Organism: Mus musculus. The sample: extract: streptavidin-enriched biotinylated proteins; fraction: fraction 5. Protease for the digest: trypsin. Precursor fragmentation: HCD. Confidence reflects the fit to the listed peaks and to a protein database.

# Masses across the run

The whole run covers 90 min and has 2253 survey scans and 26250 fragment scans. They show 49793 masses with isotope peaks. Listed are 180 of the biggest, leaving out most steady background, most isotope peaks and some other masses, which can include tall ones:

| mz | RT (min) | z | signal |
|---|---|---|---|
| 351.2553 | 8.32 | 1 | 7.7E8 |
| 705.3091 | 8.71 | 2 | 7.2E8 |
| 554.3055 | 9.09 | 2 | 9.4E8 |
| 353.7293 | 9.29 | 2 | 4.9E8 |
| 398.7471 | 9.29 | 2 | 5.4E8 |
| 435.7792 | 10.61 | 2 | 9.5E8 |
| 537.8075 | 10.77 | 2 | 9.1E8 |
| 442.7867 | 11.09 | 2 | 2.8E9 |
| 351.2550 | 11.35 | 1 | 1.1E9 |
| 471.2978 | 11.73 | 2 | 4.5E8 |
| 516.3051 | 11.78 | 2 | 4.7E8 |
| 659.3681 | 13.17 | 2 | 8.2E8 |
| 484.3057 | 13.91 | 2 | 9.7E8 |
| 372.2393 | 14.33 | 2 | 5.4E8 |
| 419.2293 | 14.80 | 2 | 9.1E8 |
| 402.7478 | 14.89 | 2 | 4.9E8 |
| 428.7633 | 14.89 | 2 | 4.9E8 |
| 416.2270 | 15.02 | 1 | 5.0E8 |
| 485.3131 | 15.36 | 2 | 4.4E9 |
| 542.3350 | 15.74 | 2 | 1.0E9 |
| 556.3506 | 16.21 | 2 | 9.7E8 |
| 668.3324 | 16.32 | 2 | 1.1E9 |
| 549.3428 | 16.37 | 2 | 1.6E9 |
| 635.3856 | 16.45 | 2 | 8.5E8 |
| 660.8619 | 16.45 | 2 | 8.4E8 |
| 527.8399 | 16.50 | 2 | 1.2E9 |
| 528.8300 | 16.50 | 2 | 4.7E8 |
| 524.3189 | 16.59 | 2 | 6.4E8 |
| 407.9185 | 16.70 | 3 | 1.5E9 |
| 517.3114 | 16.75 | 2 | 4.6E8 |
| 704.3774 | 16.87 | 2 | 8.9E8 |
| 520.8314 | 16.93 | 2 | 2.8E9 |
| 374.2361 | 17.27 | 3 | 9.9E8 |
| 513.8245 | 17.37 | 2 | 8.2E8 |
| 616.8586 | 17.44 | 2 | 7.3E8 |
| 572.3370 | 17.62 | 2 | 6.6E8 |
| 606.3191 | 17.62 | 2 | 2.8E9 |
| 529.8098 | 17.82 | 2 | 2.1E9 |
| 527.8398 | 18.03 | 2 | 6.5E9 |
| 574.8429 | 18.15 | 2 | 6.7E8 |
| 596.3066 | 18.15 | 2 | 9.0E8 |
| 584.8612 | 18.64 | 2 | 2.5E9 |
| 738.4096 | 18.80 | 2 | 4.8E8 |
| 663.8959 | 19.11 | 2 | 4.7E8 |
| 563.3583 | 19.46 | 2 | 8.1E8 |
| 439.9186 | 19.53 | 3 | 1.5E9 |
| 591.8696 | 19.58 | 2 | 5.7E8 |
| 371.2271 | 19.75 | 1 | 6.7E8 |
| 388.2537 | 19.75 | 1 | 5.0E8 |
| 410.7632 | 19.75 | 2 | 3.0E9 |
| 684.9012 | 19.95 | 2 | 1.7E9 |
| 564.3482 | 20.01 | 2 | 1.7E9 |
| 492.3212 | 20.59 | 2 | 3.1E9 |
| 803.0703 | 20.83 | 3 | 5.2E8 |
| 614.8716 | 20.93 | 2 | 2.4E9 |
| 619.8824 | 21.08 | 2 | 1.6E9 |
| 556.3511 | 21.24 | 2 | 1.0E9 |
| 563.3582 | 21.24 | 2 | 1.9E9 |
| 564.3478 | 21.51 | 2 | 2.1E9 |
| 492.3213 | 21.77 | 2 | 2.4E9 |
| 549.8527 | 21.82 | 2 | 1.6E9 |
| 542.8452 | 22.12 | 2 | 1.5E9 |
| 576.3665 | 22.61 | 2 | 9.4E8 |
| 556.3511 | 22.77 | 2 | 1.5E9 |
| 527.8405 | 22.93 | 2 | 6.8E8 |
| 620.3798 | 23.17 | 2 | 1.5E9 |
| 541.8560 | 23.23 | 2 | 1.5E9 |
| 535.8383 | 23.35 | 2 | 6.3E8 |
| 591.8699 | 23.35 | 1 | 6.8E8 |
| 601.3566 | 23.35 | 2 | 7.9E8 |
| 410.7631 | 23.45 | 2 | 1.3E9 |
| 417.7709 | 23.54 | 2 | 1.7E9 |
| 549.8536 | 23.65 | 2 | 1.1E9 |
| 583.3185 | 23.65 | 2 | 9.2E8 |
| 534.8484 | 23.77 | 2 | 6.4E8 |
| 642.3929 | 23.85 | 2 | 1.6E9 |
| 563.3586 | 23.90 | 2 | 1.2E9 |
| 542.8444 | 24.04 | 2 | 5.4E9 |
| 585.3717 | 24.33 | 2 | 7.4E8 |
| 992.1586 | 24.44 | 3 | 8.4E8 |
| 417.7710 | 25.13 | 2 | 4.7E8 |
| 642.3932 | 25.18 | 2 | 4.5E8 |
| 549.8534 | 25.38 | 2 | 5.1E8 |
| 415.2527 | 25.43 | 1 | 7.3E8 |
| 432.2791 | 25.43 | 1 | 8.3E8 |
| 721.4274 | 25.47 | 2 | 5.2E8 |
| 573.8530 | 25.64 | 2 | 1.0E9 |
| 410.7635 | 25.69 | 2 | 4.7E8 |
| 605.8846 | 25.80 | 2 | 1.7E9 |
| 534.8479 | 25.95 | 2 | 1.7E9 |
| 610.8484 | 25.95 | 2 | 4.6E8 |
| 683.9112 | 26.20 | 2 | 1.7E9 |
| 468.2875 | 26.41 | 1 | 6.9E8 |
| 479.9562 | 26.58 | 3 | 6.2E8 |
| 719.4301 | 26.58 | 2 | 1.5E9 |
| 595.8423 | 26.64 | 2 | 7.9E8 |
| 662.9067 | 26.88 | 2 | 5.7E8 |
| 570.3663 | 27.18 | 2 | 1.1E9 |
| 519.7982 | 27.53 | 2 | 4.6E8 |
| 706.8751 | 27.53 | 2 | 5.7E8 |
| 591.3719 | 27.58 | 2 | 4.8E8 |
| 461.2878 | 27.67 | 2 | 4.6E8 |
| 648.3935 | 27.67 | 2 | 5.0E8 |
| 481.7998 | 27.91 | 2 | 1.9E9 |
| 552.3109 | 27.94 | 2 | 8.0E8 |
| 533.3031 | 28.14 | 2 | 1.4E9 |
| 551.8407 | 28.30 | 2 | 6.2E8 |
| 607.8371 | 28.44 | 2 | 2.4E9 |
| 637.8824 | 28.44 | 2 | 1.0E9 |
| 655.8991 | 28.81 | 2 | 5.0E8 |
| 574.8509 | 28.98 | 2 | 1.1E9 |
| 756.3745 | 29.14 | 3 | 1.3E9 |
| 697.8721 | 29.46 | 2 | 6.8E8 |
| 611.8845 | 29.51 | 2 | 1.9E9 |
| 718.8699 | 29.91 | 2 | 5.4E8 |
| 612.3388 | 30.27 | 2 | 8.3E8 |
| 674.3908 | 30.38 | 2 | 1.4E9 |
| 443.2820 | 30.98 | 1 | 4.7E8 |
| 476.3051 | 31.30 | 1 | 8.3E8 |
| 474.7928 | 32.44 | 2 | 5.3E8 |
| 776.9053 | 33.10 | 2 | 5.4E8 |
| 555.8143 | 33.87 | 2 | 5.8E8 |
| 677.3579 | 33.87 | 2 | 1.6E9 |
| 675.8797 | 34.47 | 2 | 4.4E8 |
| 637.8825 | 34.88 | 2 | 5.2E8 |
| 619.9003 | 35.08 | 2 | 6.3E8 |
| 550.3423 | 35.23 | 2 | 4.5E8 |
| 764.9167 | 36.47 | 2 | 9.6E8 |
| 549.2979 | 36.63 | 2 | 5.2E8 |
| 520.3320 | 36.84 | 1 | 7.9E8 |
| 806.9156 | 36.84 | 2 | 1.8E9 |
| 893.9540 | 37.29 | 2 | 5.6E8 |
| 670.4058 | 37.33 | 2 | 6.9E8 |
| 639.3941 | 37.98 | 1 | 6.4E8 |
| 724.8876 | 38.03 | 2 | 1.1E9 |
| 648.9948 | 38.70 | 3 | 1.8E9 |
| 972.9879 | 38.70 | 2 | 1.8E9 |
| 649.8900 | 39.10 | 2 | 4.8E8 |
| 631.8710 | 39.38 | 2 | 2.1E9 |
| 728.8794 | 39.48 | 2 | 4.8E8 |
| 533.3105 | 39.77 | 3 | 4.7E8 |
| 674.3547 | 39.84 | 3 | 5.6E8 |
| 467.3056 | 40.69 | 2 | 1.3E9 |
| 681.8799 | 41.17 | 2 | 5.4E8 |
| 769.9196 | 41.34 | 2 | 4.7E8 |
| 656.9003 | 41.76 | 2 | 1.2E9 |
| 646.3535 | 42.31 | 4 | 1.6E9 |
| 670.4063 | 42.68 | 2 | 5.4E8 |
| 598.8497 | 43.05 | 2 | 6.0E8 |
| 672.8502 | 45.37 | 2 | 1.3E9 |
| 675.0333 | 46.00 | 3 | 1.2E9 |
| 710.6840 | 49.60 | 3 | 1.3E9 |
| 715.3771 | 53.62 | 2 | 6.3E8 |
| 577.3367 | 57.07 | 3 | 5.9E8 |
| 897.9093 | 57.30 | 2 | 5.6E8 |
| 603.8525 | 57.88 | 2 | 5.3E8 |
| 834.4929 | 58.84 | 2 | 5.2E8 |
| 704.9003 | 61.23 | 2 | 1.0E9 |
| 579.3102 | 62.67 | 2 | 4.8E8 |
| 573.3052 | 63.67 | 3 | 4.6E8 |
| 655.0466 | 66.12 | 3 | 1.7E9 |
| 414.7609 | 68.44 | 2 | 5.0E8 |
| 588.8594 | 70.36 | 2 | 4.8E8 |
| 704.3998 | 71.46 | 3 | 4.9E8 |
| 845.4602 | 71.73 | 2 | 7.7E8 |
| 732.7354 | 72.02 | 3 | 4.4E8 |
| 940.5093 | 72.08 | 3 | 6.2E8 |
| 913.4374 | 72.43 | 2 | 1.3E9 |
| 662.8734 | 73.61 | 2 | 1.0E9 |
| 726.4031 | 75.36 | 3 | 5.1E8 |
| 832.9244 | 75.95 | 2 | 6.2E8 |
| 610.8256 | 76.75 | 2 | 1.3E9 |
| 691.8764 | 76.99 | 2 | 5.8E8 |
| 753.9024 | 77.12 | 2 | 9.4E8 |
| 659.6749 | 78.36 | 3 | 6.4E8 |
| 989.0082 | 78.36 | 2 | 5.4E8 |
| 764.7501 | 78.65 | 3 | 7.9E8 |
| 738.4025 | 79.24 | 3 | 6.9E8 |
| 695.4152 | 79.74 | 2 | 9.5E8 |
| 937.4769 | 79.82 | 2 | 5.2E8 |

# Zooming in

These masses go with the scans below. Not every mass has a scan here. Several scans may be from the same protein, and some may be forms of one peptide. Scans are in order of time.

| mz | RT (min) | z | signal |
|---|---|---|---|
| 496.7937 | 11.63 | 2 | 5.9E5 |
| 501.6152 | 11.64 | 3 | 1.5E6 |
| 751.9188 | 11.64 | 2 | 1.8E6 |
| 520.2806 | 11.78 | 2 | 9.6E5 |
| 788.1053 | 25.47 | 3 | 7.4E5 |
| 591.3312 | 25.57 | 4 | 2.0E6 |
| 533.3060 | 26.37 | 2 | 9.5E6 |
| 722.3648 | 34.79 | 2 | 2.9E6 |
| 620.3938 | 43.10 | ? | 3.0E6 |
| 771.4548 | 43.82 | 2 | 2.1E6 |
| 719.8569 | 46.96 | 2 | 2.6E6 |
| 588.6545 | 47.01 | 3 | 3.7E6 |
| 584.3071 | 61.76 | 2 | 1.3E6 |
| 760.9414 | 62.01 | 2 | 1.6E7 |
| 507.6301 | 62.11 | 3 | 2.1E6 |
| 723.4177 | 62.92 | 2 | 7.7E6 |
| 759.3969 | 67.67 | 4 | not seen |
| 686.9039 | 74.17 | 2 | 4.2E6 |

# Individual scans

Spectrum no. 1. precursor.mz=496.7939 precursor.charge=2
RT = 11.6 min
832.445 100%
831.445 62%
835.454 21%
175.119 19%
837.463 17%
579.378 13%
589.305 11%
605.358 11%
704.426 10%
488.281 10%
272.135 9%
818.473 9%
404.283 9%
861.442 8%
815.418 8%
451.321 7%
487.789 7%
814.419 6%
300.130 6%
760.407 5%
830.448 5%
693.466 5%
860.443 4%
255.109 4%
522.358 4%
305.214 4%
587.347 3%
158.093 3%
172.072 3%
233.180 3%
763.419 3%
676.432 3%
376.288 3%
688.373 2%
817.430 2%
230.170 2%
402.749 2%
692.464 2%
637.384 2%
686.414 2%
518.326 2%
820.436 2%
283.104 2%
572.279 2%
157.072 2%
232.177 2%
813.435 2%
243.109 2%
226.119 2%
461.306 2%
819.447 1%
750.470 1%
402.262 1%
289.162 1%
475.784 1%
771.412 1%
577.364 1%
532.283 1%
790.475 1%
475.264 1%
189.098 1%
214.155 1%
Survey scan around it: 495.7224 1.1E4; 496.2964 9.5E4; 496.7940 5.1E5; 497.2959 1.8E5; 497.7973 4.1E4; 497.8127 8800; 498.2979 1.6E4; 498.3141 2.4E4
Peptide matches:
1) (+304.21)-VGGSVNR	99%
Source protein: HEAT repeat-containing protein 5B (Heatr5b, Q8C547)
Interpreted peaks:
832.445 100% [?]
831.445 62% [?]
835.454 21% [?]
175.119 19% [y1+]
837.463 17% [?]
579.378 13% [?]
589.305 11% [y6+]
605.358 11% [b4+]
704.426 10% [b5+]
488.281 10% [p-NH3++]
272.135 9% [y2-NH3+]
818.473 9% [b6+]
404.283 9% [b1+]
861.442 8% [?]
815.418 8% [?]
451.321 7% [?]
487.789 7% [p-H2O++]
814.419 6% [?]
300.130 6% [?]
760.407 5% [?]
830.448 5% [?]
693.466 5% [?]
860.443 4% [?]
255.109 4% [?]
522.358 4% [?]
305.214 4% [tag ion]
587.347 3% [b4-H2O+]
158.093 3% [y1-NH3+]
172.072 3% [?]
233.180 3% [?]
763.419 3% [?]
676.432 3% [a5+]
376.288 3% [a1+]
688.373 2% [?]
817.430 2% [?]
230.170 2% [?]
402.749 2% [?]
692.464 2% [?]
637.384 2% [?]
686.414 2% [b5-H2O+]
518.326 2% [b3+]
820.436 2% [?]
283.104 2% [?]
572.279 2% [y6-NH3+]
157.072 2% [?]
232.177 2% [?]
813.435 2% [?]
243.109 2% [?]
226.119 2% [?]
461.306 2% [b2+]
819.447 1% [?]
750.470 1% [?]
402.262 1% [?]
289.162 1% [y2+]
475.784 1% [?]
771.412 1% [?]
577.364 1% [a4+]
532.283 1% [y5+]
790.475 1% [a6+]
475.264 1% [y4+]
189.098 1% [?]
214.155 1% [?]

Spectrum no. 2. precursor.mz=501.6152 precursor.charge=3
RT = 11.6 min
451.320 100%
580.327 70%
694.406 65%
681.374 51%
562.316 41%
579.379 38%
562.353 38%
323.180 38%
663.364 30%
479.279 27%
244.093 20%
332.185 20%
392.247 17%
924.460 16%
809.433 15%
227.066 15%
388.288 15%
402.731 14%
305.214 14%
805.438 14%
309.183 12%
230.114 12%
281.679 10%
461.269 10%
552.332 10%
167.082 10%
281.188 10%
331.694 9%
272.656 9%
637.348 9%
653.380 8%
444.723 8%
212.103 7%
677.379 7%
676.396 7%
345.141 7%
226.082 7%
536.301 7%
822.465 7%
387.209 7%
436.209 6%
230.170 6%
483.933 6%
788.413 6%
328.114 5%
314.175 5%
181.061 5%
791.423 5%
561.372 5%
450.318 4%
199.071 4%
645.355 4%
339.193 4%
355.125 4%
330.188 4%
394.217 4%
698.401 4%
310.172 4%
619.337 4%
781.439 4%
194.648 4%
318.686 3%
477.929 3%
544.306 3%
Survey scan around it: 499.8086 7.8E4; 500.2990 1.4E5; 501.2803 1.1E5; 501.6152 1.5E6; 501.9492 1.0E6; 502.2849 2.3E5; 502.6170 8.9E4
Peptide matches:
1) (+304.21)-SSTTQDQK(+304.21)	99%
Source protein: Actin-binding protein WASF2 (Wasf2, Q8BH43)
Interpreted peaks:
451.320 100% [y1+]
580.327 70% [b3+]
694.406 65% [y3+]
681.374 51% [b4+]
562.316 41% [b3-H2O+]
579.379 38% [y2+]
562.353 38% [y2-NH3+]
323.180 38% [?]
663.364 30% [b4-H2O+]
479.279 27% [b2+]
244.093 20% [QD internal]
332.185 20% [?]
392.247 17% [b1+]
924.460 16% [b6+]
809.433 15% [b5+]
227.066 15% [?]
388.288 15% [?]
402.731 14% [y4-H2O++]
305.214 14% [tag ion]
805.438 14% [y4-NH3+]
309.183 12% [?]
230.114 12% [TQ internal]
281.679 10% [y2-NH3++]
461.269 10% [b2-H2O+]
552.332 10% [a3+]
167.082 10% [?]
281.188 10% [?]
331.694 9% [?]
272.656 9% [?]
637.348 9% [?]
653.380 8% [a4+]
444.723 8% [?]
212.103 7% [TQ-H2O internal]
677.379 7% [y3-NH3+]
676.396 7% [y3-H2O+]
345.141 7% [TQD internal]
226.082 7% [?]
536.301 7% [?]
822.465 7% [y4+]
387.209 7% [?]
436.209 6% [?]
230.170 6% [?]
483.933 6% [?]
788.413 6% [?]
328.114 5% [?]
314.175 5% [?]
181.061 5% [?]
791.423 5% [b5-H2O+]
561.372 5% [y2-H2O+]
450.318 4% [?]
199.071 4% [?]
645.355 4% [?]
339.193 4% [y3-NH3++]
355.125 4% [?]
330.188 4% [?]
394.217 4% [?]
698.401 4% [?]
310.172 4% [?]
619.337 4% [?]
781.439 4% [a5+]
194.648 4% [?]
318.686 3% [?]
477.929 3% [?]
544.306 3% [?]

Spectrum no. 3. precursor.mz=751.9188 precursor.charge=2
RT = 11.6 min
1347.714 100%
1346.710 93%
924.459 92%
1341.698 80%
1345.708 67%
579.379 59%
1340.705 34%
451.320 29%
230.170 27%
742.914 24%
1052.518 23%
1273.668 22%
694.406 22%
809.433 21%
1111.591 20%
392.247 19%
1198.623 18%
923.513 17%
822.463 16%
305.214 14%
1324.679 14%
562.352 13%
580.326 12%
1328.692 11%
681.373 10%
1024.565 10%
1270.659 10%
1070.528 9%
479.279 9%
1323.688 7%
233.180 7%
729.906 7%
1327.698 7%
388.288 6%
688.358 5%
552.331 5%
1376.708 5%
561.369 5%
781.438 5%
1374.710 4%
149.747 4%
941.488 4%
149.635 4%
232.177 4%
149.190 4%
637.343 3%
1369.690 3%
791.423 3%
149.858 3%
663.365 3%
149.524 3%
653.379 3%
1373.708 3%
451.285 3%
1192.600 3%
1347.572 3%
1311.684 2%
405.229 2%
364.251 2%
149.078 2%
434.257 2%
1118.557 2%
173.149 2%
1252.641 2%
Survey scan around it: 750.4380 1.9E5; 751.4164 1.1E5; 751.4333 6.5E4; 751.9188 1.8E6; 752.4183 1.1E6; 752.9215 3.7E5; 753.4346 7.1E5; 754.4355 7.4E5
Same neutral mass as scan 2, at another charge and at about the same time. The peaks in common include scan 2's b3+, b4+, b5+, b6+, y1+, y2+, y3+ and y4+.
Peptide matches:
1) (+304.21)-SSTTQDQK(+304.21)	99%
Source protein: Actin-binding protein WASF2 (Wasf2, Q8BH43)
Interpreted peaks:
1347.714 100% [?]
1346.710 93% [?]
924.459 92% [b6+]
1341.698 80% [?]
1345.708 67% [?]
579.379 59% [y2+]
1340.705 34% [?]
451.320 29% [y1+]
230.170 27% [?]
742.914 24% [p-H2O++]
1052.518 23% [b7+]
1273.668 22% [?]
694.406 22% [y3+]
809.433 21% [b5+]
1111.591 20% [y7+]
392.247 19% [b1+]
1198.623 18% [?]
923.513 17% [y5+]
822.463 16% [y4+]
305.214 14% [tag ion]
1324.679 14% [?]
562.352 13% [y2-NH3+]
580.326 12% [b3+]
1328.692 11% [?]
681.373 10% [b4+]
1024.565 10% [y6+]
1270.659 10% [?]
1070.528 9% [?]
479.279 9% [b2+]
1323.688 7% [?]
233.180 7% [?]
729.906 7% [?]
1327.698 7% [?]
388.288 6% [?]
688.358 5% [?]
552.331 5% [a3+]
1376.708 5% [?]
561.369 5% [y2-H2O+]
781.438 5% [a5+]
1374.710 4% [?]
149.747 4% [?]
941.488 4% [?]
149.635 4% [?]
232.177 4% [?]
149.190 4% [?]
637.343 3% [?]
1369.690 3% [?]
791.423 3% [b5-H2O+]
149.858 3% [?]
663.365 3% [b4-H2O+]
149.524 3% [?]
653.379 3% [a4+]
1373.708 3% [?]
451.285 3% [a2+]
1192.600 3% [?]
1347.572 3% [?]
1311.684 2% [?]
405.229 2% [?]
364.251 2% [a1+]
149.078 2% [?]
434.257 2% [?]
1118.557 2% [?]
173.149 2% [?]
1252.641 2% [?]

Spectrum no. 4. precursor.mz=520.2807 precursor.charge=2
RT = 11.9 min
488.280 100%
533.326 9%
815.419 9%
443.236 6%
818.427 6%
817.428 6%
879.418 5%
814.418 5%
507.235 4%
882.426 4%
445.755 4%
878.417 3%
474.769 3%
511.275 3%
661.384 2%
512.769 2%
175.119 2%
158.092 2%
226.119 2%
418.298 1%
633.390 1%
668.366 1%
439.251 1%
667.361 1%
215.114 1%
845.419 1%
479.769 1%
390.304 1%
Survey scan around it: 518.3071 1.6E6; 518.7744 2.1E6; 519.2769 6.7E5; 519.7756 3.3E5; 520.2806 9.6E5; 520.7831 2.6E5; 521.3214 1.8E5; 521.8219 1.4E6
Peptide matches:
1) (+304.21)-LDM(+15.99)GAGR	50%
2) (+304.21)-IDGMGSR	5%
More than one peptide fits the precursor and some of the fragments.
Source protein: Anion exchange protein 4 (Slc4a9, A0A494BA31), if the peptide is right
Interpreted peaks for the leading candidate:
488.280 100% [p-CH4SO++]
533.326 9% [b2+]
815.419 9% [?]
443.236 6% [y5-CH4SO+]
818.427 6% [?]
817.428 6% [?]
879.418 5% [?]
814.418 5% [?]
507.235 4% [y5+]
882.426 4% [?]
445.755 4% [?]
878.417 3% [?]
474.769 3% [?]
511.275 3% [p-H2O++]
661.384 2% [?]
512.769 2% [?]
175.119 2% [y1+]
158.092 2% [y1-NH3+]
226.119 2% [?]
418.298 1% [b1+]
633.390 1% [?]
668.366 1% [?]
439.251 1% [?]
667.361 1% [?]
215.114 1% [y2-NH3+]
845.419 1% [?]
479.769 1% [?]
390.304 1% [a1+]

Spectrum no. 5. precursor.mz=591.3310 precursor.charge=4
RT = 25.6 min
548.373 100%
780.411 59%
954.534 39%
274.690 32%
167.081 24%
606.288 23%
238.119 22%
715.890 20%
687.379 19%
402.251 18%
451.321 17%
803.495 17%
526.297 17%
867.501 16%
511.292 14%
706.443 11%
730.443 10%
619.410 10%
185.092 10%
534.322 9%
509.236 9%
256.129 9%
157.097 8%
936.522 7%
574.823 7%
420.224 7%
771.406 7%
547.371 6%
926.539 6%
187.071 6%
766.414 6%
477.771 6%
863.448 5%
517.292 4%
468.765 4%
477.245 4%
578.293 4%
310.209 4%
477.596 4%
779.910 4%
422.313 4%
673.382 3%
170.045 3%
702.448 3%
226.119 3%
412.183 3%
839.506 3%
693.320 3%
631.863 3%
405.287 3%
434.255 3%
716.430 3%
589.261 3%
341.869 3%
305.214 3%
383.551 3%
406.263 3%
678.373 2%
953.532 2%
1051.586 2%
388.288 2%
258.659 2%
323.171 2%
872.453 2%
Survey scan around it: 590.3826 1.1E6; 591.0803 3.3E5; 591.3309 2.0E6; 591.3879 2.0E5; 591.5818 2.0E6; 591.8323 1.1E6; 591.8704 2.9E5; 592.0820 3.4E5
Peptide matches:
1) (+304.21)-TQPVHSPPPQGEPSAPK(+304.21)	99%
Source protein: Neural cell adhesion molecule 1 (Ncam1, A0A0A6YY91)
Interpreted peaks:
548.373 100% [y2+]
780.411 59% [b12++]
954.534 39% [b6+]
274.690 32% [y2++]
167.081 24% [SP-H2O internal]
606.288 23% [PPPQGE internal]
238.119 22% [PSA-H2O internal]
715.890 20% [b11++]
687.379 19% [b10++]
402.251 18% [y5++]
451.321 17% [y1+]
803.495 17% [y5+]
526.297 17% [b7++]
867.501 16% [b5+]
511.292 14% [?]
706.443 11% [y4+]
730.443 10% [b4+]
619.410 10% [y3+]
185.092 10% [SP internal]
534.322 9% [b2+]
509.236 9% [PPQGE internal]
256.129 9% [PSA internal]
157.097 8% [SP-CO internal]
936.522 7% [b6-H2O+]
574.823 7% [b8++]
420.224 7% [PPPQ internal]
771.406 7% [b12-H2O++]
547.371 6% [?]
926.539 6% [a6+]
187.071 6% [GE internal]
766.414 6% [?]
477.771 6% [b6++]
863.448 5% [b14-H2O++]
517.292 4% [b2-NH3+]
468.765 4% [b6-H2O++]
477.245 4% [PPPQG internal]
578.293 4% [?]
310.209 4% [y3++]
477.596 4% [?]
779.910 4% [?]
422.313 4% [?]
673.382 3% [?]
170.045 3% [?]
702.448 3% [a4+]
226.119 3% [QP internal]
412.183 3% [PQGE internal]
839.506 3% [a5+]
693.320 3% [?]
631.863 3% [?]
405.287 3% [?]
434.255 3% [b5++]
716.430 3% [?]
589.261 3% [?]
341.869 3% [?]
305.214 3% [tag ion]
383.551 3% [?]
406.263 3% [b1+]
678.373 2% [b10-H2O++]
953.532 2% [?]
1051.586 2% [b7+]
388.288 2% [?]
258.659 2% [?]
323.171 2% [PPQ internal]
872.453 2% [b14++]

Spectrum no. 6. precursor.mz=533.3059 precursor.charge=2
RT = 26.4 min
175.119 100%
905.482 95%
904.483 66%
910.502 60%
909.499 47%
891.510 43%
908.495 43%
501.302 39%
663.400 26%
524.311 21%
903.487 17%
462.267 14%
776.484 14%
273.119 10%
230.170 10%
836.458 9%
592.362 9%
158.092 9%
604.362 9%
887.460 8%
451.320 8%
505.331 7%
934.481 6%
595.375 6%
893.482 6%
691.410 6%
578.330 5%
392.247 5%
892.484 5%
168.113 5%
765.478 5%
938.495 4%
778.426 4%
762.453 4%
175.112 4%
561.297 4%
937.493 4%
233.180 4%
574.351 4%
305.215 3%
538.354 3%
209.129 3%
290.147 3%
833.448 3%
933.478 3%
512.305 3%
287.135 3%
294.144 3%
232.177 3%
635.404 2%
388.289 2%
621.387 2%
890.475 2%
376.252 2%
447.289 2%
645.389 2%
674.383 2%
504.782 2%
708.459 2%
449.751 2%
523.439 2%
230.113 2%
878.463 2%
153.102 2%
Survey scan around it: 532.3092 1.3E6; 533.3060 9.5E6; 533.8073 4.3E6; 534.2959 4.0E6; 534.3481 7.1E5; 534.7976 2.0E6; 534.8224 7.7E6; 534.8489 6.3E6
Peptide matches:
1) (+304.21)-AAMLAER	55%
Source protein: Dynamin-3 (Dnm3, Q8BZ98), if the peptide is right
Interpreted peaks:
175.119 100% [y1+]
905.482 95% [?]
904.483 66% [?]
910.502 60% [?]
909.499 47% [?]
891.510 43% [?]
908.495 43% [?]
501.302 39% [?]
663.400 26% [?]
524.311 21% [?]
903.487 17% [?]
462.267 14% [?]
776.484 14% [?]
273.119 10% [?]
230.170 10% [?]
836.458 9% [?]
592.362 9% [?]
158.092 9% [y1-NH3+]
604.362 9% [?]
887.460 8% [?]
451.320 8% [?]
505.331 7% [?]
934.481 6% [?]
595.375 6% [?]
893.482 6% [?]
691.410 6% [b4+]
578.330 5% [b3+]
392.247 5% [?]
892.484 5% [?]
168.113 5% [?]
765.478 5% [?]
938.495 4% [?]
778.426 4% [?]
762.453 4% [b5+]
175.112 4% [?]
561.297 4% [?]
937.493 4% [?]
233.180 4% [?]
574.351 4% [?]
305.215 3% [tag ion]
538.354 3% [?]
209.129 3% [?]
290.147 3% [?]
833.448 3% [?]
933.478 3% [?]
512.305 3% [?]
287.135 3% [y2-NH3+]
294.144 3% [?]
232.177 3% [?]
635.404 2% [?]
388.289 2% [?]
621.387 2% [?]
890.475 2% [?]
376.252 2% [b1+]
447.289 2% [b2+]
645.389 2% [?]
674.383 2% [?]
504.782 2% [?]
708.459 2% [?]
449.751 2% [?]
523.439 2% [?]
230.113 2% [?]
878.463 2% [?]
153.102 2% [?]

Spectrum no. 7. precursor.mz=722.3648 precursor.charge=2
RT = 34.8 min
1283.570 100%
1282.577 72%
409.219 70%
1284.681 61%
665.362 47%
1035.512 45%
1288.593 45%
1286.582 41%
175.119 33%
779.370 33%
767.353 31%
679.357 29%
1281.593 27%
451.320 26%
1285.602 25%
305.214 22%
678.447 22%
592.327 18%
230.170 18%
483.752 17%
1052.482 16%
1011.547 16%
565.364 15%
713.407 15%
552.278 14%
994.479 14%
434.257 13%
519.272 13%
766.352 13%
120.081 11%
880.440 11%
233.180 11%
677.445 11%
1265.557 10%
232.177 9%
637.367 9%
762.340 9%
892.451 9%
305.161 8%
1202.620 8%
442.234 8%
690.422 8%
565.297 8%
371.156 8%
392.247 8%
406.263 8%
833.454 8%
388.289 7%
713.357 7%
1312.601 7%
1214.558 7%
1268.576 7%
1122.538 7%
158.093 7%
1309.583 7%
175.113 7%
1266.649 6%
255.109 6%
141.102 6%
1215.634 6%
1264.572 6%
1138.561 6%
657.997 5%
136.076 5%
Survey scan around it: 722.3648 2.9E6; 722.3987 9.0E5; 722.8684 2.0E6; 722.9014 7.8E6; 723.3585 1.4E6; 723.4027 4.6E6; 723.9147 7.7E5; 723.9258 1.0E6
Peptide matches:
1) (+304.21)-SC(+57.02)LPASDSFR	99%
Source protein: WD repeat-containing protein 7 (Wdr7, Q920I9)
Interpreted peaks:
1283.570 100% [?]
1282.577 72% [?]
409.219 70% [y3+]
1284.681 61% [?]
665.362 47% [b3+]
1035.512 45% [b7+]
1288.593 45% [?]
1286.582 41% [?]
175.119 33% [y1+]
779.370 33% [y7+]
767.353 31% [?]
679.357 29% [?]
1281.593 27% [?]
451.320 26% [?]
1285.602 25% [?]
305.214 22% [tag ion]
678.447 22% [?]
592.327 18% [?]
230.170 18% [?]
483.752 17% [?]
1052.482 16% [y9+]
1011.547 16% [?]
565.364 15% [?]
713.407 15% [?]
552.278 14% [b2+]
994.479 14% [?]
434.257 13% [?]
519.272 13% [?]
766.352 13% [?]
120.081 11% [immonium F]
880.440 11% [?]
233.180 11% [?]
677.445 11% [?]
1265.557 10% [?]
232.177 9% [?]
637.367 9% [a3+]
762.340 9% [y7-NH3+]
892.451 9% [y8+]
305.161 8% [y2-NH3+]
1202.620 8% [?]
442.234 8% [?]
690.422 8% [?]
565.297 8% [?]
371.156 8% [PASD internal]
392.247 8% [b1+]
406.263 8% [?]
833.454 8% [b5+]
388.289 7% [?]
713.357 7% [p-H2O++]
1312.601 7% [?]
1214.558 7% [?]
1268.576 7% [?]
1122.538 7% [b8+]
158.093 7% [y1-NH3+]
1309.583 7% [?]
175.113 7% [?]
1266.649 6% [?]
255.109 6% [?]
141.102 6% [?]
1215.634 6% [?]
1264.572 6% [?]
1138.561 6% [?]
657.997 5% [?]
136.076 5% [?]

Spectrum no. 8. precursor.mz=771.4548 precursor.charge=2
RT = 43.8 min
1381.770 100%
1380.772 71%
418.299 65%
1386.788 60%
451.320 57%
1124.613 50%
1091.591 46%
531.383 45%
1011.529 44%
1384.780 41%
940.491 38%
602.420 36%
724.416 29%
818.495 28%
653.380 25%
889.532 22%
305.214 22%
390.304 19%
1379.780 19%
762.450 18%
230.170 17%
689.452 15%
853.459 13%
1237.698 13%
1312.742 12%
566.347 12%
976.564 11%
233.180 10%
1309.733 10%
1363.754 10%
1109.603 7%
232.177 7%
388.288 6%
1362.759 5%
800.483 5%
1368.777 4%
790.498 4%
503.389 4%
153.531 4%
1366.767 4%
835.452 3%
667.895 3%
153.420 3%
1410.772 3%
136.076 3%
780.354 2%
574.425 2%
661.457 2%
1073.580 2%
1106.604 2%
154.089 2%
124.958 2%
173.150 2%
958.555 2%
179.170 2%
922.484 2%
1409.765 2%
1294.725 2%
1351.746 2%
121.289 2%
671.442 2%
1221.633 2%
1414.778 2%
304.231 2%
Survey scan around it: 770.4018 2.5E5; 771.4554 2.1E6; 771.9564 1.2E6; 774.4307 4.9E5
Peptide matches:
1) (+304.21)-LLASEASDK(+304.21)	99%
Source protein: WD repeat-containing protein 7 (Wdr7, Q920I9)
Interpreted peaks:
1381.770 100% [?]
1380.772 71% [?]
418.299 65% [b1+]
1386.788 60% [?]
451.320 57% [y1+]
1124.613 50% [y8+]
1091.591 46% [b8+]
531.383 45% [b2+]
1011.529 44% [y7+]
1384.780 41% [?]
940.491 38% [y6+]
602.420 36% [b3+]
724.416 29% [y4+]
818.495 28% [b5+]
653.380 25% [y3+]
889.532 22% [b6+]
305.214 22% [tag ion]
390.304 19% [a1+]
1379.780 19% [?]
762.450 18% [p-H2O++]
230.170 17% [?]
689.452 15% [b4+]
853.459 13% [y5+]
1237.698 13% [?]
1312.742 12% [?]
566.347 12% [y2+]
976.564 11% [b7+]
233.180 10% [?]
1309.733 10% [?]
1363.754 10% [?]
1109.603 7% [?]
232.177 7% [?]
388.288 6% [?]
1362.759 5% [?]
800.483 5% [b5-H2O+]
1368.777 4% [?]
790.498 4% [a5+]
503.389 4% [a2+]
153.531 4% [?]
1366.767 4% [?]
835.452 3% [y5-H2O+]
667.895 3% [?]
153.420 3% [?]
1410.772 3% [?]
136.076 3% [?]
780.354 2% [?]
574.425 2% [a3+]
661.457 2% [a4+]
1073.580 2% [b8-H2O+]
1106.604 2% [y8-H2O+]
154.089 2% [?]
124.958 2% [?]
173.150 2% [?]
958.555 2% [b7-H2O+]
179.170 2% [?]
922.484 2% [y6-H2O+]
1409.765 2% [?]
1294.725 2% [?]
1351.746 2% [?]
121.289 2% [?]
671.442 2% [b4-H2O+]
1221.633 2% [?]
1414.778 2% [?]
304.231 2% [?]

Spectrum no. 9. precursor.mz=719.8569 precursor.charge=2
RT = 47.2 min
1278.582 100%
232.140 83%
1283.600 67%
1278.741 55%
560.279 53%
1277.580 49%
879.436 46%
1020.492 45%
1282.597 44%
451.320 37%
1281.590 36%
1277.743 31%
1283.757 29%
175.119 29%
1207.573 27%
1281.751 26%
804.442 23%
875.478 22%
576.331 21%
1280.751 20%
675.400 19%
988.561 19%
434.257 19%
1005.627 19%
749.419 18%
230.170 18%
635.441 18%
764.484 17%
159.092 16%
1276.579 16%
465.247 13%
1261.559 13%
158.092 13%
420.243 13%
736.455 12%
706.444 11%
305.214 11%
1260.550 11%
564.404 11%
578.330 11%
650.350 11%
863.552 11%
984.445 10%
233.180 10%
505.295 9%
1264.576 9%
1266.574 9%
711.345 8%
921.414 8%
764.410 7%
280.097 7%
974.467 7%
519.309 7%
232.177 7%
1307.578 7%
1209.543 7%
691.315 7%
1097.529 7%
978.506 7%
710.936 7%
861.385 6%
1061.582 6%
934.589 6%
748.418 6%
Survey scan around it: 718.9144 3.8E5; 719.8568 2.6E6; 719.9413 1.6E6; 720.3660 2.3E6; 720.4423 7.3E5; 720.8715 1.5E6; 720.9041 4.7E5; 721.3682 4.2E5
Peptide matches:
1) (+304.21)-C(+57.02)LWDVNDGR	99%
Source protein: WD repeat-containing protein 7 (Wdr7, Q920I9)
Interpreted peaks:
1278.582 100% [?]
232.140 83% [y2+]
1283.600 67% [?]
1278.741 55% [?]
560.279 53% [y5+]
1277.580 49% [?]
879.436 46% [b4+]
1020.492 45% [?]
1282.597 44% [?]
451.320 37% [?]
1281.590 36% [?]
1277.743 31% [?]
1283.757 29% [?]
175.119 29% [y1+]
1207.573 27% [b7+]
1281.751 26% [?]
804.442 23% [?]
875.478 22% [?]
576.331 21% [?]
1280.751 20% [?]
675.400 19% [?]
988.561 19% [?]
434.257 19% [?]
1005.627 19% [?]
749.419 18% [?]
230.170 18% [?]
635.441 18% [?]
764.484 17% [?]
159.092 16% [immonium W]
1276.579 16% [?]
465.247 13% [b1+]
1261.559 13% [?]
158.092 13% [y1-NH3+]
420.243 13% [?]
736.455 12% [?]
706.444 11% [?]
305.214 11% [tag ion]
1260.550 11% [?]
564.404 11% [?]
578.330 11% [b2+]
650.350 11% [?]
863.552 11% [?]
984.445 10% [?]
233.180 10% [?]
505.295 9% [?]
1264.576 9% [?]
1266.574 9% [?]
711.345 8% [p-NH3++]
921.414 8% [?]
764.410 7% [b3+]
280.097 7% [?]
974.467 7% [y8+]
519.309 7% [?]
232.177 7% [?]
1307.578 7% [?]
1209.543 7% [?]
691.315 7% [?]
1097.529 7% [?]
978.506 7% [b5+]
710.936 7% [?]
861.385 6% [y7+]
1061.582 6% [?]
934.589 6% [?]
748.418 6% [?]

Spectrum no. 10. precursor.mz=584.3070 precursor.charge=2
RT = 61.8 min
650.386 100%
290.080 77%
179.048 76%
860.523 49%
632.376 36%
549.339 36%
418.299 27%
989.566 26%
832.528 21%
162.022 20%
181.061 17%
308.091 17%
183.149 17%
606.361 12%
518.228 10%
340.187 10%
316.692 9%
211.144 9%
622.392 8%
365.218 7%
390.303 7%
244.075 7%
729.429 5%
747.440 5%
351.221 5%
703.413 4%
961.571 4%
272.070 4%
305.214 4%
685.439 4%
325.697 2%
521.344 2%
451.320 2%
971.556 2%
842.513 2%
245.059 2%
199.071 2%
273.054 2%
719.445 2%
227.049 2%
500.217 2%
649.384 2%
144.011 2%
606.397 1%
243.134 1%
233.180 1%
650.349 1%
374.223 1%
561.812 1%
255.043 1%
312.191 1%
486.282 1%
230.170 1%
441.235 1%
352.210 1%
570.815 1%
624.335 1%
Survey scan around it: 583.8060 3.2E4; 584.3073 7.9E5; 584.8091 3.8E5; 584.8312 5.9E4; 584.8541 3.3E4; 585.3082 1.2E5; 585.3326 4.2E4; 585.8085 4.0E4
Peptide matches:
1) (+304.21)-LMTPIEC(+57.02)	99%
Source protein: HEAT repeat-containing protein 5B (Heatr5b, Q8C547)
Interpreted peaks:
650.386 100% [b3+]
290.080 77% [y2-H2O+]
179.048 76% [y1+]
860.523 49% [b5+]
632.376 36% [b3-H2O+]
549.339 36% [b2+]
418.299 27% [b1+]
989.566 26% [b6+]
832.528 21% [a5+]
162.022 20% [?]
181.061 17% [?]
308.091 17% [y2+]
183.149 17% [PI-CO internal]
606.361 12% [?]
518.228 10% [y4+]
340.187 10% [PIE internal]
316.692 9% [?]
211.144 9% [PI internal]
622.392 8% [a3+]
365.218 7% [?]
390.303 7% [a1+]
244.075 7% [?]
729.429 5% [b4-H2O+]
747.440 5% [b4+]
351.221 5% [?]
703.413 4% [?]
961.571 4% [a6+]
272.070 4% [?]
305.214 4% [tag ion]
685.439 4% [?]
325.697 2% [?]
521.344 2% [a2+]
451.320 2% [?]
971.556 2% [b6-H2O+]
842.513 2% [b5-H2O+]
245.059 2% [?]
199.071 2% [?]
273.054 2% [?]
719.445 2% [a4+]
227.049 2% [?]
500.217 2% [y4-H2O+]
649.384 2% [?]
144.011 2% [?]
606.397 1% [?]
243.134 1% [IE internal]
233.180 1% [?]
650.349 1% [?]
374.223 1% [?]
561.812 1% [?]
255.043 1% [?]
312.191 1% [TPI internal]
486.282 1% [?]
230.170 1% [?]
441.235 1% [TPIE internal]
352.210 1% [?]
570.815 1% [?]
624.335 1% [?]

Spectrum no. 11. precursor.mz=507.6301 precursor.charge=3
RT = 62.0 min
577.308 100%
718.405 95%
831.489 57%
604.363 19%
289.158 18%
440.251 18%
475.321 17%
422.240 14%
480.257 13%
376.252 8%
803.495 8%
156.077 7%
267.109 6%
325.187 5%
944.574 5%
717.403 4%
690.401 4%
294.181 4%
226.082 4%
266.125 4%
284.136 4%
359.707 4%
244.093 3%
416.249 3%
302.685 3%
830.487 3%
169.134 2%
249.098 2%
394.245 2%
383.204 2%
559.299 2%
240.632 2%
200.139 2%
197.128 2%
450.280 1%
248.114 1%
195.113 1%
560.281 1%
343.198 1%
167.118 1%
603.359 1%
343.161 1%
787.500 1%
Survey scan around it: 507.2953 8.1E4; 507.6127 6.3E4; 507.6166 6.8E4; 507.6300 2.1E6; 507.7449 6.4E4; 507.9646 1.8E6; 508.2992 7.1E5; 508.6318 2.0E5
Peptide matches:
1) (+304.21)-AVENLIPPVQH	99%
Source protein: WD repeat-containing protein 7 (Wdr7, Q920I9)
Interpreted peaks:
577.308 100% [y5+]
718.405 95% [b4+]
831.489 57% [b5+]
604.363 19% [b3+]
289.158 18% [y5++]
440.251 18% [?]
475.321 17% [b2+]
422.240 14% [PPVQ internal]
480.257 13% [y4+]
376.252 8% [b1+]
803.495 8% [a5+]
156.077 7% [y1+]
267.109 6% [y2-NH3+]
325.187 5% [PVQ internal]
944.574 5% [b6+]
717.403 4% [?]
690.401 4% [?]
294.181 4% [PPV internal]
226.082 4% [EN-H2O internal]
266.125 4% [y2-H2O+]
284.136 4% [y2+]
359.707 4% [?]
244.093 3% [EN internal]
416.249 3% [?]
302.685 3% [?]
830.487 3% [?]
169.134 2% [PV-CO internal]
249.098 2% [?]
394.245 2% [?]
383.204 2% [y3+]
559.299 2% [?]
240.632 2% [y4++]
200.139 2% [?]
197.128 2% [PV internal]
450.280 1% [?]
248.114 1% [?]
195.113 1% [PP internal]
560.281 1% [y5-NH3+]
343.198 1% [?]
167.118 1% [PP-CO internal]
603.359 1% [?]
343.161 1% [VEN internal]
787.500 1% [?]

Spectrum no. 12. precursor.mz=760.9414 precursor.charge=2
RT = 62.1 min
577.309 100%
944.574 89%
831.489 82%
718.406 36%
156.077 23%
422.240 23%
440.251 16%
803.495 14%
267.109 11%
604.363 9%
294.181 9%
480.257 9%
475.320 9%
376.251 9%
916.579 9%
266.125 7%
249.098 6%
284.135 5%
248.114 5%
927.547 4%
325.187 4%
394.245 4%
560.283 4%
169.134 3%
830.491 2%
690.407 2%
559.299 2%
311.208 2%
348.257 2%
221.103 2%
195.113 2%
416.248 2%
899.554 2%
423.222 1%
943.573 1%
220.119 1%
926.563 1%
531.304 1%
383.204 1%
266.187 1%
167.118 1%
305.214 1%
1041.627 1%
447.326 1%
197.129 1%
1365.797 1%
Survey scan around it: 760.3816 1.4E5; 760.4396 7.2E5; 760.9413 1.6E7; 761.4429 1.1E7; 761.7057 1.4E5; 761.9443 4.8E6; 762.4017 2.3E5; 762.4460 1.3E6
The same neutral mass as scan 11, at another charge and at about the same time. Recurring here: scan 11's b4+, b5+, b6+, y1+, y2+, y3+, y4+ and y5+.
Peptide matches:
1) (+304.21)-AVENLIPPVQH	99%
Source protein: WD repeat-containing protein 7 (Wdr7, Q920I9)
Interpreted peaks:
577.309 100% [y5+]
944.574 89% [b6+]
831.489 82% [b5+]
718.406 36% [b4+]
156.077 23% [y1+]
422.240 23% [PPVQ internal]
440.251 16% [?]
803.495 14% [a5+]
267.109 11% [y2-NH3+]
604.363 9% [b3+]
294.181 9% [PPV internal]
480.257 9% [y4+]
475.320 9% [b2+]
376.251 9% [b1+]
916.579 9% [a6+]
266.125 7% [y2-H2O+]
249.098 6% [?]
284.135 5% [y2+]
248.114 5% [?]
927.547 4% [b6-NH3+]
325.187 4% [PVQ internal]
394.245 4% [?]
560.283 4% [y5-NH3+]
169.134 3% [PV-CO internal]
830.491 2% [?]
690.407 2% [a4+]
559.299 2% [?]
311.208 2% [?]
348.257 2% [a1+]
221.103 2% [?]
195.113 2% [PP internal]
416.248 2% [?]
899.554 2% [?]
423.222 1% [?]
943.573 1% [?]
220.119 1% [?]
926.563 1% [b6-H2O+]
531.304 1% [?]
383.204 1% [y3+]
266.187 1% [?]
167.118 1% [PP-CO internal]
305.214 1% [tag ion]
1041.627 1% [b7+]
447.326 1% [a2+]
197.129 1% [PV internal]
1365.797 1% [b10+]

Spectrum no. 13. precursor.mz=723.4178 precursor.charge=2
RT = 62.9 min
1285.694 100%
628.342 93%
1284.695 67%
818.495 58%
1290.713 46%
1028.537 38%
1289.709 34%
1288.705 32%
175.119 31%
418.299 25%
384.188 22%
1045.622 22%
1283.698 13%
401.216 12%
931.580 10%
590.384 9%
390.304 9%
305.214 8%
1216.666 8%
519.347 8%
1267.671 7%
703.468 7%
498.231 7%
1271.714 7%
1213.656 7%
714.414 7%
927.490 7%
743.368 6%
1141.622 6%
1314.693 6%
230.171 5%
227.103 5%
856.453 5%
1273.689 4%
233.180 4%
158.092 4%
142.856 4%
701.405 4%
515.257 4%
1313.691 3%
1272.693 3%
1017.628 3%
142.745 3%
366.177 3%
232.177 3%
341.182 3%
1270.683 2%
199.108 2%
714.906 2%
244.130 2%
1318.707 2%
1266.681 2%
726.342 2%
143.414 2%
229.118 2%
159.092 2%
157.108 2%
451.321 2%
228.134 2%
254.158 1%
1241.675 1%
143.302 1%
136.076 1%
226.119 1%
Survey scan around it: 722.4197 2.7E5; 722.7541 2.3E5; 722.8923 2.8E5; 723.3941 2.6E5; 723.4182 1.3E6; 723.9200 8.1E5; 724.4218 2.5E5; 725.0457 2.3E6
Peptide matches:
1) (+304.21)-ITALDLNPER	99%
Source protein: Autophagy-related protein 16-1 (Atg16l1, Q8C0J2)
Interpreted peaks:
1285.694 100% [?]
628.342 93% [y5+]
1284.695 67% [?]
818.495 58% [b5+]
1290.713 46% [?]
1028.537 38% [y9+]
1289.709 34% [?]
1288.705 32% [?]
175.119 31% [y1+]
418.299 25% [b1+]
384.188 22% [y3-NH3+]
1045.622 22% [b7+]
1283.698 13% [?]
401.216 12% [y3+]
931.580 10% [b6+]
590.384 9% [b3+]
390.304 9% [a1+]
305.214 8% [tag ion]
1216.666 8% [?]
519.347 8% [b2+]
1267.671 7% [?]
703.468 7% [b4+]
498.231 7% [y4-NH3+]
1271.714 7% [b9+]
1213.656 7% [?]
714.414 7% [p-H2O++]
927.490 7% [y8+]
743.368 6% [y6+]
1141.622 6% [?]
1314.693 6% [?]
230.171 5% [?]
227.103 5% [PE internal]
856.453 5% [y7+]
1273.689 4% [?]
233.180 4% [?]
158.092 4% [y1-NH3+]
142.856 4% [?]
701.405 4% [?]
515.257 4% [y4+]
1313.691 3% [?]
1272.693 3% [?]
1017.628 3% [a7+]
142.745 3% [?]
366.177 3% [?]
232.177 3% [?]
341.182 3% [?]
1270.683 2% [?]
199.108 2% [PE-CO internal]
714.906 2% [p-NH3++]
244.130 2% [?]
1318.707 2% [?]
1266.681 2% [?]
726.342 2% [y6-NH3+]
143.414 2% [?]
229.118 2% [LD internal]
159.092 2% [?]
157.108 2% [y1-H2O+]
451.321 2% [?]
228.134 2% [LN internal]
254.158 1% [?]
1241.675 1% [?]
143.302 1% [?]
136.076 1% [?]
226.119 1% [?]

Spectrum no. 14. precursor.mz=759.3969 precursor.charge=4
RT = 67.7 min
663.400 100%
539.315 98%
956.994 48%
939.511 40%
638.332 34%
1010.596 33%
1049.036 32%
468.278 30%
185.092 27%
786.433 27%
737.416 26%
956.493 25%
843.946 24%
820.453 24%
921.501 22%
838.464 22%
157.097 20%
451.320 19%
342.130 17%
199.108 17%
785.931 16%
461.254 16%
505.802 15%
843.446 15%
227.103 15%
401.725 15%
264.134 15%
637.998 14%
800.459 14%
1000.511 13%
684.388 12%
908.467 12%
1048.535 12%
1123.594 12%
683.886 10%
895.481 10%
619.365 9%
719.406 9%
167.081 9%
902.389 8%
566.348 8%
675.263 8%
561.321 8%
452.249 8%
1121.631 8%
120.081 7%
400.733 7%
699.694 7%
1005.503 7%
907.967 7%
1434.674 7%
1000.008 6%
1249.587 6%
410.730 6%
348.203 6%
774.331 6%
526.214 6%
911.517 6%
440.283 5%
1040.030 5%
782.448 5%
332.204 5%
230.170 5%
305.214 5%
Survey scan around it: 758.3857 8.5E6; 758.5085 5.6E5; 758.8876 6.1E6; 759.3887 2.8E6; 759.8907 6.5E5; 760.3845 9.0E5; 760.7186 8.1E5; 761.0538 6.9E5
Peptide matches:
1) (+304.21)-YAPTTTPSPEDGFEVQPLHPDK(+304.21)	99%
Source protein: Sodium- and chloride-dependent glycine transporter 1 (Slc6a9, P28571)
Interpreted peaks:
663.400 100% [y3+]
539.315 98% [b2+]
956.994 48% [y14++ iso1]
939.511 40% [b6+]
638.332 34% [?]
1010.596 33% [y6+]
1049.036 32% [?]
468.278 30% [b1+]
185.092 27% [PS internal]
786.433 27% [y11++ iso1]
737.416 26% [b4+]
956.493 25% [y14++]
843.946 24% [y12++ iso1]
820.453 24% [b5-H2O+]
921.501 22% [b6-H2O+]
838.464 22% [b5+]
157.097 20% [PS-CO internal]
451.320 19% [y1+]
342.130 17% [PED internal]
199.108 17% [PT internal]
785.931 16% [y11++]
461.254 16% [?]
505.802 15% [y6++]
843.446 15% [y12++]
227.103 15% [PE internal]
401.725 15% [?]
264.134 15% [?]
637.998 14% [y14+++]
800.459 14% [y4+]
1000.511 13% [y15++ iso1]
684.388 12% [y9++ iso1]
908.467 12% [y13++ iso1]
1048.535 12% [y16++]
1123.594 12% [b8+]
683.886 10% [y9++]
895.481 10% [?]
619.365 9% [y8++]
719.406 9% [b4-H2O+]
167.081 9% [PS-H2O internal]
902.389 8% [?]
566.348 8% [y2+]
675.263 8% [PEDGFE internal]
561.321 8% [y7-NH3++]
452.249 8% [?]
1121.631 8% [y7-NH3+]
120.081 7% [immonium F]
400.733 7% [y4++]
699.694 7% [?]
1005.503 7% [?]
907.967 7% [y13++]
1434.674 7% [?]
1000.008 6% [y15++]
1249.587 6% [?]
410.730 6% [?]
348.203 6% [PLH internal]
774.331 6% [?]
526.214 6% [PSPED internal]
911.517 6% [a6+]
440.283 5% [a1+]
1040.030 5% [y16-NH3++]
782.448 5% [y4-H2O+]
332.204 5% [y3++]
230.170 5% [?]
305.214 5% [tag ion]

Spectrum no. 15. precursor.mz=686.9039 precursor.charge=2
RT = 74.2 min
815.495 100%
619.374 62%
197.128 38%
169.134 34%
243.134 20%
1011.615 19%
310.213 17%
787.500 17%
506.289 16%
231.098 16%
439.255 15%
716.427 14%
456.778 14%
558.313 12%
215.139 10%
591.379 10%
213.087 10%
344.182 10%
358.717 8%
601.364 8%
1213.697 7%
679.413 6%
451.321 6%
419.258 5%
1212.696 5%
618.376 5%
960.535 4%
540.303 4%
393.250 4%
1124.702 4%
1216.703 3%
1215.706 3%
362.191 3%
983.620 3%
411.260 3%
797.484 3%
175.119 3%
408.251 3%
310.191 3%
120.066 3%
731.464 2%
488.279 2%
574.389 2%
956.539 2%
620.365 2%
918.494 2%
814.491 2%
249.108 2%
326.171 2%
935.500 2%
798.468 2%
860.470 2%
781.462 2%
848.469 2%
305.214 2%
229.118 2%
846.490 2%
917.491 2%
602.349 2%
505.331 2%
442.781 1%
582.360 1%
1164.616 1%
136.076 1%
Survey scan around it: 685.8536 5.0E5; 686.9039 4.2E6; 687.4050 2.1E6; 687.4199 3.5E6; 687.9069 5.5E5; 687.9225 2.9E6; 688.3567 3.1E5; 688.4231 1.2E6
Peptide matches:
1) (+304.21)-NSLPVPVLET	99%
Source protein: Actin-binding protein WASF2 (Wasf2, Q8BH43)
Interpreted peaks:
815.495 100% [b5+]
619.374 62% [b3+]
197.128 38% [PV internal]
169.134 34% [PV-CO internal]
243.134 20% [LE internal]
1011.615 19% [b7+]
310.213 17% [LPV internal]
787.500 17% [a5+]
506.289 16% [b2+]
231.098 16% [y2-H2O+]
439.255 15% [PVLE internal]
716.427 14% [b4+]
456.778 14% [?]
558.313 12% [y5+]
215.139 10% [LE-CO internal]
591.379 10% [a3+]
213.087 10% [?]
344.182 10% [y3-H2O+]
358.717 8% [?]
601.364 8% [b3-H2O+]
1213.697 7% [?]
679.413 6% [?]
451.321 6% [?]
419.258 5% [b1+]
1212.696 5% [?]
618.376 5% [?]
960.535 4% [?]
540.303 4% [y5-H2O+]
393.250 4% [PVPV internal]
1124.702 4% [b8+]
1216.703 3% [?]
1215.706 3% [?]
362.191 3% [y3+]
983.620 3% [a7+]
411.260 3% [?]
797.484 3% [b5-H2O+]
175.119 3% [?]
408.251 3% [?]
310.191 3% [?]
120.066 3% [y1+]
731.464 2% [?]
488.279 2% [b2-H2O+]
574.389 2% [?]
956.539 2% [?]
620.365 2% [?]
918.494 2% [?]
814.491 2% [?]
249.108 2% [y2+]
326.171 2% [?]
935.500 2% [?]
798.468 2% [b5-NH3+]
860.470 2% [?]
781.462 2% [?]
848.469 2% [?]
305.214 2% [tag ion]
229.118 2% [?]
846.490 2% [?]
917.491 2% [?]
602.349 2% [b3-NH3+]
505.331 2% [?]
442.781 1% [?]
582.360 1% [?]
1164.616 1% [?]
136.076 1% [?]

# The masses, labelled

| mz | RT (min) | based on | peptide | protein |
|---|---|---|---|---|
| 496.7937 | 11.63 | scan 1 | (+304.21)-VGGSVNR | Heatr5b |
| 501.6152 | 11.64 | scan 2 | (+304.21)-SSTTQDQK(+304.21) | Wasf2 |
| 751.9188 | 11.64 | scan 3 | (+304.21)-SSTTQDQK(+304.21) | Wasf2 |
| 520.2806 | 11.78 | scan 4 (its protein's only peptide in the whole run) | (+304.21)-LDM(+15.99)GAGR (only a guess) | Slc4a9, if the peptide is right (rests on one peptide) |
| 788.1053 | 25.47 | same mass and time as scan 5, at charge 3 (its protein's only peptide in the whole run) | (+304.21)-TQPVHSPPPQGEPSAPK(+304.21) | Ncam1 (rests on one peptide) |
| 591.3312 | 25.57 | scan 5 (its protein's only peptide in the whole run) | (+304.21)-TQPVHSPPPQGEPSAPK(+304.21) | Ncam1 (rests on one peptide) |
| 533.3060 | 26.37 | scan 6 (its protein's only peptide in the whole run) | (+304.21)-AAMLAER (uncertain) | Dnm3, if the peptide is right (rests on one peptide) |
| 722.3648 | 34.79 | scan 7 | (+304.21)-SC(+57.02)LPASDSFR | Wdr7 |
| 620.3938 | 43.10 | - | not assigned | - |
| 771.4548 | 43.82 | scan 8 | (+304.21)-LLASEASDK(+304.21) | Wdr7 |
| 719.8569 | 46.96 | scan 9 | (+304.21)-C(+57.02)LWDVNDGR | Wdr7 |
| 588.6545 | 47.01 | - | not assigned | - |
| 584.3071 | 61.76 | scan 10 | (+304.21)-LMTPIEC(+57.02) | Heatr5b |
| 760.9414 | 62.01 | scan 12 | (+304.21)-AVENLIPPVQH | Wdr7 |
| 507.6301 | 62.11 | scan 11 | (+304.21)-AVENLIPPVQH | Wdr7 |
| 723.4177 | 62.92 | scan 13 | (+304.21)-ITALDLNPER | Atg16l1 |
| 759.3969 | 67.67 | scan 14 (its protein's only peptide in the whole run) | (+304.21)-YAPTTTPSPEDGFEVQPLHPDK(+304.21) | Slc6a9 (rests on one peptide) |
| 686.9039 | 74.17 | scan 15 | (+304.21)-NSLPVPVLET | Wasf2 |

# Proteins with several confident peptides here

- Scans 1 and 10: 2 peptides of HEAT repeat-containing protein 5B (Heatr5b, Q8C547). These scans cover residues 295-301 and 637-643 of its 2070 residues.
- Scans 2, 3 and 15: 2 peptides of Actin-binding protein WASF2 (Wasf2, Q8BH43). These scans cover residues 102-109 and 114-123 of its 497 residues.
- Scans 7, 8, 9, 11 and 12: 4 peptides of WD repeat-containing protein 7 (Wdr7, Q920I9). These scans cover residues 92-100, 288-297, 303-313 and 655-663 of its 1489 residues.